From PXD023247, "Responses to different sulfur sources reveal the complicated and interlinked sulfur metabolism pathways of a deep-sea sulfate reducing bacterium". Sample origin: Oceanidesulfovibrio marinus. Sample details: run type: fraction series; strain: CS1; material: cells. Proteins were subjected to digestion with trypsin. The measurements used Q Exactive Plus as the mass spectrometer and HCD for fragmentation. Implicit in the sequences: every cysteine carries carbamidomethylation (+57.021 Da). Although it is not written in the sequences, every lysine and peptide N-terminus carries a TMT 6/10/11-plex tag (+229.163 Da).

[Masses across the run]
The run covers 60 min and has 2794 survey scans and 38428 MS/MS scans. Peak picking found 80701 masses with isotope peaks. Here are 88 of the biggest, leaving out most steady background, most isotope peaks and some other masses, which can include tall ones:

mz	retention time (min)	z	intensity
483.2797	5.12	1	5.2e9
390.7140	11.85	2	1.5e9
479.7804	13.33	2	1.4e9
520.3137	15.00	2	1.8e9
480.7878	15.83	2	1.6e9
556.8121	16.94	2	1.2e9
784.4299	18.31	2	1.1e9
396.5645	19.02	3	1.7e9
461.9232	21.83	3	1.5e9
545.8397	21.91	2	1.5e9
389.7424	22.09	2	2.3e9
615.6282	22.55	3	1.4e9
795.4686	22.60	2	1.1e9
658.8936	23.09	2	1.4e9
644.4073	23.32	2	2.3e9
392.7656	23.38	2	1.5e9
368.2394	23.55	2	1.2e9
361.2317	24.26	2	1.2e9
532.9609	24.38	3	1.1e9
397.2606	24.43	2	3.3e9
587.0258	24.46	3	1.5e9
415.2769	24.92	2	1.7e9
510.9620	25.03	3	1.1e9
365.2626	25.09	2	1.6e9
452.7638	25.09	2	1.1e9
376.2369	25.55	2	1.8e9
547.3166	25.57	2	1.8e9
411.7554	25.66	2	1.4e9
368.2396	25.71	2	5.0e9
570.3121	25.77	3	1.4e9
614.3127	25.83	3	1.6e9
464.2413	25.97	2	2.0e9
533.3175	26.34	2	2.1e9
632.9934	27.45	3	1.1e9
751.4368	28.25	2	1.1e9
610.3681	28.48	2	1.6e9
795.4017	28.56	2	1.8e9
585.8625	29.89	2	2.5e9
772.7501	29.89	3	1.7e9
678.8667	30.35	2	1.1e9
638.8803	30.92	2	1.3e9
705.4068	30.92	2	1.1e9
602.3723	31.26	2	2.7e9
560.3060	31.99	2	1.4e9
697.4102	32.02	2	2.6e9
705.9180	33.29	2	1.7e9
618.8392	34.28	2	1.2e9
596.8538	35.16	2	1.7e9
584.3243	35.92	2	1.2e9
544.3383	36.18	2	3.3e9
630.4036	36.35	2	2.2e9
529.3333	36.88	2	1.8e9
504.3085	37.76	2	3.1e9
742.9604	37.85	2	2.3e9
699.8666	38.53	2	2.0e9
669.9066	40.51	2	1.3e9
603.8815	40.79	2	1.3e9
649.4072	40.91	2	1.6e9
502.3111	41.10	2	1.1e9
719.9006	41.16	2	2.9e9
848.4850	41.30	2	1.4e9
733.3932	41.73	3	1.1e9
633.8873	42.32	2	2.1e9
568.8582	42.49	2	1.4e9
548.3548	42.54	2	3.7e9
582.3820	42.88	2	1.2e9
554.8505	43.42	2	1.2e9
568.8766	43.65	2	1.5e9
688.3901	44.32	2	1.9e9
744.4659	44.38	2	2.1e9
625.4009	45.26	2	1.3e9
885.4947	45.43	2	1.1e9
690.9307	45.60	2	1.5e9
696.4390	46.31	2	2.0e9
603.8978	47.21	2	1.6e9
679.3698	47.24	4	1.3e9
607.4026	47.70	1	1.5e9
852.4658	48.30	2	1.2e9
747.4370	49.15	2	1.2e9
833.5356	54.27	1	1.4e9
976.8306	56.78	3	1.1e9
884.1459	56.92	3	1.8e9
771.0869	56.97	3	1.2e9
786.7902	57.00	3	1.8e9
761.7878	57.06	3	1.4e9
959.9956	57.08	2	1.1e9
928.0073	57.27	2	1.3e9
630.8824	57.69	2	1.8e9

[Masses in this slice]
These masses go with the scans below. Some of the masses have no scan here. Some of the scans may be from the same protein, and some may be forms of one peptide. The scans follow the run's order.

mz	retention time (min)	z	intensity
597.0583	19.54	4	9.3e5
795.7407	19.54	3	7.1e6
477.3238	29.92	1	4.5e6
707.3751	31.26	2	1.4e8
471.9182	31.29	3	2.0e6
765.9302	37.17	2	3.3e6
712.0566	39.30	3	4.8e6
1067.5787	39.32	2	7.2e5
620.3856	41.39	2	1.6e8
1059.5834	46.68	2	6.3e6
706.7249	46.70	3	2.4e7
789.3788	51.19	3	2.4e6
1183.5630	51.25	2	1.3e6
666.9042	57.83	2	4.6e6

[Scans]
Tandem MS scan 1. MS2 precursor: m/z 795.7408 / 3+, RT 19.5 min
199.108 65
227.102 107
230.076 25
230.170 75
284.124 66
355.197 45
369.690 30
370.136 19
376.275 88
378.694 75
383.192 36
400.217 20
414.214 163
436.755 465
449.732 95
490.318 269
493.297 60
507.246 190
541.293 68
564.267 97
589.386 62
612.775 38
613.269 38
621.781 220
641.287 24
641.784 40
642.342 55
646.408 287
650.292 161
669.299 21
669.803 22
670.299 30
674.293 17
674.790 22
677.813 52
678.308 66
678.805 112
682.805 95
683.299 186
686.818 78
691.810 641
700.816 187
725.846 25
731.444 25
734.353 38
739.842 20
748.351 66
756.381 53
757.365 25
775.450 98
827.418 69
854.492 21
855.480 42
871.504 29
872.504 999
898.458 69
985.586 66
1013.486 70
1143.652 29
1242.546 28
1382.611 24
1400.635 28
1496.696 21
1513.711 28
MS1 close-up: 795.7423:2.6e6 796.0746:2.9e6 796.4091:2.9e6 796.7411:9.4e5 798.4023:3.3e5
Marked peaks:
y1: 376.275
y2: 490.318
y3: 589.386
y4: 646.408
y5: 775.450
y6: 872.504
y6²⁺: 436.755
y7: 985.586
y7²⁺: 493.297
y9: 1143.652
b3: 541.293
b4: 642.342
b5: 756.381
b5²⁺: 378.694
b6: 827.418
b6²⁺: 414.214
b7: 898.458
b7²⁺: 449.732
b8: 1013.486
b8²⁺: 507.246
b9²⁺: 564.267
b10: 1242.546
b10²⁺: 621.781
b11²⁺: 650.292
b12: 1400.635
b12²⁺: 700.816
b13: 1513.711
y6-H2O: 854.492
y6-NH3: 855.480
b5-H2O²⁺: 369.690
b10-H2O²⁺: 612.775
b10-NH3²⁺: 613.269
b11-H2O²⁺: 641.287
b11-NH3²⁺: 641.784
b12-H2O: 1382.611
b12-H2O²⁺: 691.810
b13-H2O²⁺: 748.351
int(PE-CO): 199.108
int(PE): 227.102
int(DN): 230.076
int(PEG): 284.124
int(PEGV): 383.192
whole tag: 230.170
Best hit: SSHTNAADNDGTLPEGVNK
ID confidence: secure

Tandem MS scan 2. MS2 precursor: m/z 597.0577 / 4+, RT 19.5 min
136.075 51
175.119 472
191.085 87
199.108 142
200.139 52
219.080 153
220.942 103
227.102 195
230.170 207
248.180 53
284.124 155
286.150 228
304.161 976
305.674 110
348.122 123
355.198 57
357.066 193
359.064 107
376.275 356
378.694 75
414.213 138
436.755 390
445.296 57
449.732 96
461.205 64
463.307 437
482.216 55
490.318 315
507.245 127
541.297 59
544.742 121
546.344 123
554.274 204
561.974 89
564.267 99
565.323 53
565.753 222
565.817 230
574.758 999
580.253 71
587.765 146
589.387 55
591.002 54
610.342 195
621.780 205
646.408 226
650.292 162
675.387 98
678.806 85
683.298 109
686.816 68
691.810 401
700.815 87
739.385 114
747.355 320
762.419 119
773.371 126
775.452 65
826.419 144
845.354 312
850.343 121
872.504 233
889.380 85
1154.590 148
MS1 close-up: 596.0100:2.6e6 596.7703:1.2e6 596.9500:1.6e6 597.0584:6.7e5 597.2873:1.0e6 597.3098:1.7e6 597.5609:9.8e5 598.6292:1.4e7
The same neutral mass as scan 1, at another charge and at about the same time. Recurring here: scan 1's b12²⁺, y1, y2, y3, y4, y5, y6 and y6²⁺.
Marked peaks:
y1: 376.275
y2: 490.318
y3: 589.387
y4: 646.408
y5: 775.452
y6: 872.504
y6²⁺: 436.755
b3: 541.297
b5²⁺: 378.694
b6²⁺: 414.213
b7²⁺: 449.732
b8²⁺: 507.245
b9²⁺: 564.267
b10²⁺: 621.780
b11²⁺: 650.292
b12²⁺: 700.815
b12-H2O²⁺: 691.810
int(PEG): 284.124
whole tag: 230.170
Best hit: SSHTNAADNDGTLPEGVNK
ID confidence: secure

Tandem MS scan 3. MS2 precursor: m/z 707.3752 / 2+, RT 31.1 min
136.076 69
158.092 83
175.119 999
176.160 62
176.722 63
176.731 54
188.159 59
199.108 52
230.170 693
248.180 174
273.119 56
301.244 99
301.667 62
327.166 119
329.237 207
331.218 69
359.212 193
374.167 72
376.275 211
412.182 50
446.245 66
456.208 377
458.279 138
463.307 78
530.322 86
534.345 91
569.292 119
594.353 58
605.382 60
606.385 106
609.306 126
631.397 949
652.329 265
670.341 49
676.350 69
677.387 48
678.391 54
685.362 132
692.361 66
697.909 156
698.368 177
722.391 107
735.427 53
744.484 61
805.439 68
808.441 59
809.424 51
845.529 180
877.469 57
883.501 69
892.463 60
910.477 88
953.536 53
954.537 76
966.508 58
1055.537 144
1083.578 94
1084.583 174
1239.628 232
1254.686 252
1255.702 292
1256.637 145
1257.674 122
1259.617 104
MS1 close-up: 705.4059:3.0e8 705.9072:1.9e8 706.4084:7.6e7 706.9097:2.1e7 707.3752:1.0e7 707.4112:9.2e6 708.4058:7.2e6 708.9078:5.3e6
Marked peaks:
y1: 175.119
y6: 692.361
y7: 805.439
y9: 1055.537
b1: 359.212
b2: 446.245
b3: 609.306
b4: 722.391
b5: 809.424
b6: 910.477
b9: 1239.628
y1-NH3: 158.092
y2-NH3: 273.119
y3-NH3: 374.167
b6-H2O: 892.463
a1: 331.218
precursor-H2O²⁺: 698.368
imm Y: 136.076
whole tag: 230.170
Best hit: ESYISTLTDR
ID confidence: secure

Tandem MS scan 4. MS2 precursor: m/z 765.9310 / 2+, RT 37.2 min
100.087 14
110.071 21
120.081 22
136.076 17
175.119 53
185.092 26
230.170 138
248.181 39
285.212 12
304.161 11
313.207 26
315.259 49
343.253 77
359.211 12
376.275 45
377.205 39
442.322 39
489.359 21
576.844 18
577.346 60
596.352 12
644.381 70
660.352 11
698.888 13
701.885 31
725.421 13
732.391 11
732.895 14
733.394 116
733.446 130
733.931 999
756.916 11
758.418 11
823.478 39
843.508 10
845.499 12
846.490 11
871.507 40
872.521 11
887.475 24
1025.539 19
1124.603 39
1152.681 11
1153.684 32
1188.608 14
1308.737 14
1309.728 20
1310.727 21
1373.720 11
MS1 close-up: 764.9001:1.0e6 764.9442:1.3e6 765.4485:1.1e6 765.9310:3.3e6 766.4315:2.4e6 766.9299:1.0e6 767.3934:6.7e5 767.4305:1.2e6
Marked peaks:
y1: 175.119
y6: 660.352
y8: 887.475
y11: 1188.608
b1: 343.253
b2: 442.322
b4: 644.381
b6: 871.507
y6-CH4SO: 596.352
y8-CH4SO: 823.478
y10-CH4SO: 1025.539
y11-CH4SO: 1124.603
a1: 315.259
a6: 843.508
precursor-CH4SO²⁺: 733.931
precursor-H2O²⁺: 756.916
whole tag: 230.170
Best hit: IVSDLNPGLAM(ox)R
ID confidence: probable

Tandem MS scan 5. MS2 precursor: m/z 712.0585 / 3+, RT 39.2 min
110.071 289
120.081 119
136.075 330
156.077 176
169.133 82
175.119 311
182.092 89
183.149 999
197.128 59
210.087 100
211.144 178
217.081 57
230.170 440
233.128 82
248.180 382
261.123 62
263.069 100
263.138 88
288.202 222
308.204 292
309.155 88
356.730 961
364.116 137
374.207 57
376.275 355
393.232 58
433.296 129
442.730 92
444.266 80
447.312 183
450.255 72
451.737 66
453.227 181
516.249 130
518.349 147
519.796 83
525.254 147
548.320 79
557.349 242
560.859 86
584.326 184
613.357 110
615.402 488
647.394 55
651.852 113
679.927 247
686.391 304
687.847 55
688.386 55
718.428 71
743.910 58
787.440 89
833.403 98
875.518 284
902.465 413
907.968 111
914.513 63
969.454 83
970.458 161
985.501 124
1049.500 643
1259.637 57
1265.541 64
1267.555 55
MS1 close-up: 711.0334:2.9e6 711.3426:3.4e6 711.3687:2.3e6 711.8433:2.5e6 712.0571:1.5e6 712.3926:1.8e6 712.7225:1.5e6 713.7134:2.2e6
Marked peaks:
y1: 376.275
y2: 447.312
y3: 518.349
y4: 615.402
y4²⁺: 308.204
y5²⁺: 356.730
y6: 875.518
b2: 444.266
b3: 557.349
b4: 686.391
b5: 787.440
b6: 902.465
b7: 1049.500
b9: 1259.637
b7-CH4SO: 985.501
int(PI-CO): 183.149
int(PI): 211.144
int(TD): 217.081
int(YP-CO): 233.128
int(YP): 261.123
int(DM(ox)): 263.069
int(TDM(ox)): 364.116
int(PIY): 374.207
imm Y: 136.075
whole tag: 230.170
Best hit: DVIETDM(ox)PIYPPAAK
ID confidence: secure

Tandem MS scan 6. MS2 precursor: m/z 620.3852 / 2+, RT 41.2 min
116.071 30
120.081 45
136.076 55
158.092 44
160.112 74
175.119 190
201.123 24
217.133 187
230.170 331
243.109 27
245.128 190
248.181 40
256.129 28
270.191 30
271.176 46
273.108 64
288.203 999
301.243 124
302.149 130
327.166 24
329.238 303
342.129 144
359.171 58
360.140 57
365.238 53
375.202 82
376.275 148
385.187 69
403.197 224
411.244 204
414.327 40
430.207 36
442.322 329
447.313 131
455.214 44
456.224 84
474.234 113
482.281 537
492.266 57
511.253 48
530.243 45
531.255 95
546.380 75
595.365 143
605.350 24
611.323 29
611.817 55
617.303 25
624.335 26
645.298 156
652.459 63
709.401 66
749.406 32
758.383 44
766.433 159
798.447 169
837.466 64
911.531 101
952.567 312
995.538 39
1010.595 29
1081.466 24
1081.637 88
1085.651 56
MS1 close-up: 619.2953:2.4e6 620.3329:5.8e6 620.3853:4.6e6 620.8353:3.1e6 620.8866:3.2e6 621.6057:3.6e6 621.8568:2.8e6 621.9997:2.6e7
Marked peaks:
y1: 175.119
y2: 288.203
y7: 798.447
y8: 911.531
b1: 329.238
b2: 442.322
b4: 652.459
b7: 952.567
y1-NH3: 158.092
y2-H2O: 270.191
y2-NH3: 271.176
a1: 301.243
a2: 414.327
int(PLGQD): 511.253
int(PLGQDL): 624.335
whole tag: 230.170
Best hit: VLPLGQDLR
ID confidence: secure

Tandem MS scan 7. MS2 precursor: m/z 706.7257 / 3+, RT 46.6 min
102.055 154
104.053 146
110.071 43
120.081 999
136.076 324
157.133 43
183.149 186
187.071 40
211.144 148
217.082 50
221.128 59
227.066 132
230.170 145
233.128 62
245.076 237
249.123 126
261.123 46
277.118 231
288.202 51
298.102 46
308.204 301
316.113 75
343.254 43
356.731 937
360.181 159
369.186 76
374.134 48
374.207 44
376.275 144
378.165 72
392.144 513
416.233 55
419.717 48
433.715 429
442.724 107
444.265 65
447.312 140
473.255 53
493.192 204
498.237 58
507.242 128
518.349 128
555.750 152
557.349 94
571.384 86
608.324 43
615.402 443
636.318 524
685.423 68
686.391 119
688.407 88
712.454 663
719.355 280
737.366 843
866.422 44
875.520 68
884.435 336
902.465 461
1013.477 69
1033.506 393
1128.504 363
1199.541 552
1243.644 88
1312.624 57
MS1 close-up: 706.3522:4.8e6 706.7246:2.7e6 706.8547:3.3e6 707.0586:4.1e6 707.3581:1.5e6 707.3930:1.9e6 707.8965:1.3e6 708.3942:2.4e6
Relative to scan 5, the neutral mass is about 16.00 Da lighter. Recurring here: that scan's b6, y1, y2, y3, y4, y4²⁺, y5²⁺ and y6. Moved by the same mass: scan 5's b7 to 1033.506, b9 to 1243.644.
Marked peaks:
y1: 376.275
y2: 447.312
y3: 518.349
y4: 615.402
y4²⁺: 308.204
y5: 712.454
y5²⁺: 356.731
y6: 875.520
b2: 444.265
b3: 557.349
b4: 686.391
b6: 902.465
b7: 1033.506
b9: 1243.644
int(PIY): 374.207
imm E: 102.055
imm M: 104.053
imm Y: 136.076
whole tag: 230.170
Best hit: DVIETDMPIYPPAAK
ID confidence: secure

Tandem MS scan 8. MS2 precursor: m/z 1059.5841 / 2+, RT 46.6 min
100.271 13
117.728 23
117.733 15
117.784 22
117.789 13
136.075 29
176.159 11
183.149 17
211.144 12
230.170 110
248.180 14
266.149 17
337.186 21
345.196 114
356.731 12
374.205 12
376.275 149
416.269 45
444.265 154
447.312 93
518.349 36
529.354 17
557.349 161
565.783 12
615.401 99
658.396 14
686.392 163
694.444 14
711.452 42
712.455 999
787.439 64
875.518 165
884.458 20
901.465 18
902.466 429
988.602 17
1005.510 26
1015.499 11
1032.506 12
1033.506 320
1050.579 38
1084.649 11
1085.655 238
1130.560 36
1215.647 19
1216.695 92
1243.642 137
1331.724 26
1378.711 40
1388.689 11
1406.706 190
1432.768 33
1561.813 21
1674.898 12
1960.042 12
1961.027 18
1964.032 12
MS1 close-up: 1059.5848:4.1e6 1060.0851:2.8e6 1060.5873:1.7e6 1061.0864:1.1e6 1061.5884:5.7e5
Same neutral mass as scan 7, at another charge and at about the same time. Shared peaks include that scan's b7, b9, y1, y2, y3, y4, y5 and y6.
Marked peaks:
y1: 376.275
y2: 447.312
y3: 518.349
y4: 615.401
y5: 712.455
y6: 875.518
y7: 988.602
y8: 1085.655
y9: 1216.695
y10: 1331.724
y11: 1432.768
y12: 1561.813
y13: 1674.898
b1: 345.196
b2: 444.265
b3: 557.349
b4: 686.392
b5: 787.439
b6: 902.466
b7: 1033.506
b8: 1130.560
b9: 1243.642
b10: 1406.706
b6-H2O: 884.458
b7-H2O: 1015.499
b10-H2O: 1388.689
a2: 416.269
a3: 529.354
a4: 658.396
a7: 1005.510
a9: 1215.647
a10: 1378.711
precursor-H2O²⁺: 1050.579
int(PI-CO): 183.149
int(PI): 211.144
int(PPA): 266.149
int(PPAA): 337.186
int(PIY): 374.205
imm Y: 136.075
whole tag: 230.170
Best hit: DVIETDMPIYPPAAK
ID confidence: secure

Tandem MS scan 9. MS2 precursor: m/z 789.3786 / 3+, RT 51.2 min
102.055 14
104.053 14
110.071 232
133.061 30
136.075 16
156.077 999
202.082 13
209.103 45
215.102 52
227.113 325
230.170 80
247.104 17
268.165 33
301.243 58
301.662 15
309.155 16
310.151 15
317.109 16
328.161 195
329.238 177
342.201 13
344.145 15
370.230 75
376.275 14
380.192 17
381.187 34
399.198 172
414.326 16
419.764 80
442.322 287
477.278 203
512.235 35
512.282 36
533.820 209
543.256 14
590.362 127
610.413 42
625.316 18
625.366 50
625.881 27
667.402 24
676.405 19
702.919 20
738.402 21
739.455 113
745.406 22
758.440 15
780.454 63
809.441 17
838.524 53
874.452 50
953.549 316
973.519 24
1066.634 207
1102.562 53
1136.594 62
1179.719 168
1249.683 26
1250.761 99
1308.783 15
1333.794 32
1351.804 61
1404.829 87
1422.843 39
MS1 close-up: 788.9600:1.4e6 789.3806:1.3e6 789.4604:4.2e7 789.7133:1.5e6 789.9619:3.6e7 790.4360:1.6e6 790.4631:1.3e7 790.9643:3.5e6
Marked peaks:
y1: 133.061
y2: 247.104
b4: 745.406
b5: 874.452
b6: 973.519
b7: 1102.562
y3-NH3: 317.109
imm E: 102.055
imm M: 104.053
imm Y: 136.075
whole tag: 230.170
Best hit: ISWEEVEPPNAYVASMSNN
ID confidence: probable

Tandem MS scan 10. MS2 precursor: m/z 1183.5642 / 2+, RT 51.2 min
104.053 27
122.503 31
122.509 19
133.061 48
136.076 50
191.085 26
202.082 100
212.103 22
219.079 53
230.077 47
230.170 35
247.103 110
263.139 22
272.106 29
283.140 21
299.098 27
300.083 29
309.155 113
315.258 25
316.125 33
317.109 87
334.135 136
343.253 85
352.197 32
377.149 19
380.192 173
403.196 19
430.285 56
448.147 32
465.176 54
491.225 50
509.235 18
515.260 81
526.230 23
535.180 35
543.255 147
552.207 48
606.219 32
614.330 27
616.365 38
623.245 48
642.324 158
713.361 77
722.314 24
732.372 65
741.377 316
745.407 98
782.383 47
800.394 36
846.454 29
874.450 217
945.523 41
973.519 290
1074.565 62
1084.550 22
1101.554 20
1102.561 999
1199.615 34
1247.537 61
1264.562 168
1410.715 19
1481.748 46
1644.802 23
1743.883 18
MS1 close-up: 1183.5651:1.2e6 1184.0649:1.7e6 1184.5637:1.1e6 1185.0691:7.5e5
Same neutral mass as scan 9, in a different charge state and at about the same time. Shared peaks include that scan's b4, b5, b6, b7, y1 and y2.
Marked peaks:
y1: 133.061
y2: 247.103
y3: 334.135
y4: 465.176
y5: 552.207
y6: 623.245
y7: 722.314
y12: 1264.562
b1: 343.253
b2: 430.285
b3: 616.365
b4: 745.407
b5: 874.450
b6: 973.519
b7: 1102.561
b8: 1199.615
b10: 1410.715
b11: 1481.748
b12: 1644.802
b13: 1743.883
y2-NH3: 230.077
y3-H2O: 316.125
y3-NH3: 317.109
y4-NH3: 448.147
y5-NH3: 535.180
y6-NH3: 606.219
y12-NH3: 1247.537
b7-H2O: 1084.550
a1: 315.258
a5: 846.454
a6: 945.523
a7: 1074.565
int(SM-CO): 191.085
int(SN): 202.082
int(PN): 212.103
int(SM): 219.079
int(YV): 263.139
int(PNA): 283.140
int(PPN): 309.155
int(ASMS): 377.149
int(PPNA): 380.192
int(PPNAY): 543.255
int(PPNAYV): 642.324
imm M: 104.053
imm Y: 136.076
whole tag: 230.170
Best hit: ISWEEVEPPNAYVASMSNN
ID confidence: secure

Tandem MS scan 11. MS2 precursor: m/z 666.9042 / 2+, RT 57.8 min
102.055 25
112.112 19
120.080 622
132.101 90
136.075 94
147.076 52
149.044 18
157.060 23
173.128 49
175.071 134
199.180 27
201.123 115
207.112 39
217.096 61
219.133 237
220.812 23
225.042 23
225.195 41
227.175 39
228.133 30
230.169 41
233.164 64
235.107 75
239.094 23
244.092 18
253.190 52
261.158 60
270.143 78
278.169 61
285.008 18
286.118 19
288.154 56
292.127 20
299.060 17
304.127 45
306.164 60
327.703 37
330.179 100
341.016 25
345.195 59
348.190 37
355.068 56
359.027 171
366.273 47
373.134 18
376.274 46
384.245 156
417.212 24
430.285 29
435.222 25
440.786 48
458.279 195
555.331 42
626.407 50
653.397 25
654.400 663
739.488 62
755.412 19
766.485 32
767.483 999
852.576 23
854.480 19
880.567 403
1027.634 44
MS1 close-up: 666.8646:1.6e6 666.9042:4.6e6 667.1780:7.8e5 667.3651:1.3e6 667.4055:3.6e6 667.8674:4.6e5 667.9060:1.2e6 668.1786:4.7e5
Marked peaks:
y1: 132.101
y2: 219.133
y3: 306.164
b1: 345.195
b2: 458.279
b3: 555.331
b4: 654.400
b5: 767.483
b6: 880.567
b7: 1027.634
y2-H2O: 201.123
y3-H2O: 288.154
y4-H2O: 435.222
a2: 430.285
a4: 626.407
a5: 739.488
a6: 852.576
int(SS-CO): 147.076
int(SS-H2O): 157.060
int(SS): 175.071
int(IL-CO): 199.180
int(FS-CO): 207.112
int(FS-H2O): 217.096
int(IL): 227.175
int(LF-CO): 233.164
int(FS): 235.107
int(LF): 261.158
int(LFS-H2O): 330.179
int(LFS): 348.190
imm F: 120.080
whole tag: 230.169
Best hit: DLPVILFSSL
ID confidence: secure

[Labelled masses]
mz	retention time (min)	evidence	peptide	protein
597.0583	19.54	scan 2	SSHTNAADNDGTLPEGVNK	Phosphoenolpyruvate carboxykinase (ATP) (A0ABX6NCW6)
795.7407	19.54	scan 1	SSHTNAADNDGTLPEGVNK	Phosphoenolpyruvate carboxykinase (ATP) (A0ABX6NCW6)
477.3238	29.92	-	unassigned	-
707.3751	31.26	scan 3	ESYISTLTDR	Phosphoenolpyruvate carboxykinase (ATP) (A0ABX6NCW6)
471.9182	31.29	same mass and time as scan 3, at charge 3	ESYISTLTDR	Phosphoenolpyruvate carboxykinase (ATP) (A0ABX6NCW6)
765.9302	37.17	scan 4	IVSDLNPGLAM(ox)R	Chemotaxis protein CheV (A0ABX6NHC1)
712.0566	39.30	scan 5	DVIETDM(ox)PIYPPAAK	Phosphoenolpyruvate carboxykinase (ATP) (A0ABX6NCW6)
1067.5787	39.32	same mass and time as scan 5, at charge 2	DVIETDM(ox)PIYPPAAK	Phosphoenolpyruvate carboxykinase (ATP) (A0ABX6NCW6)
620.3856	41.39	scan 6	VLPLGQDLR	Phosphoenolpyruvate carboxykinase (ATP) (A0ABX6NCW6)
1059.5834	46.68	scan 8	DVIETDMPIYPPAAK	Phosphoenolpyruvate carboxykinase (ATP) (A0ABX6NCW6)
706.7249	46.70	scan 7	DVIETDMPIYPPAAK	Phosphoenolpyruvate carboxykinase (ATP) (A0ABX6NCW6)
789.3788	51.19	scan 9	ISWEEVEPPNAYVASMSNN	Chemotaxis protein CheV (A0ABX6NHC1)
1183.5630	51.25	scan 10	ISWEEVEPPNAYVASMSNN	Chemotaxis protein CheV (A0ABX6NHC1)
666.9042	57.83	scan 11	DLPVILFSSL	Chemotaxis protein CheV (A0ABX6NHC1)

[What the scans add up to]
- Scans 1, 2, 3, 5, 6, 7 and 8: 4 peptides of Phosphoenolpyruvate carboxykinase (ATP) (E8L03_05660, A0ABX6NCW6). These scans cover residues 50-64, 276-294, 350-358 and 536-545 of its 576 residues.
- Scans 4, 9, 10 and 11: 3 peptides of Chemotaxis protein CheV (E8L03_12295, A0ABX6NHC1). These scans cover residues 120-138, 159-170 and 269-278 of its 321 residues.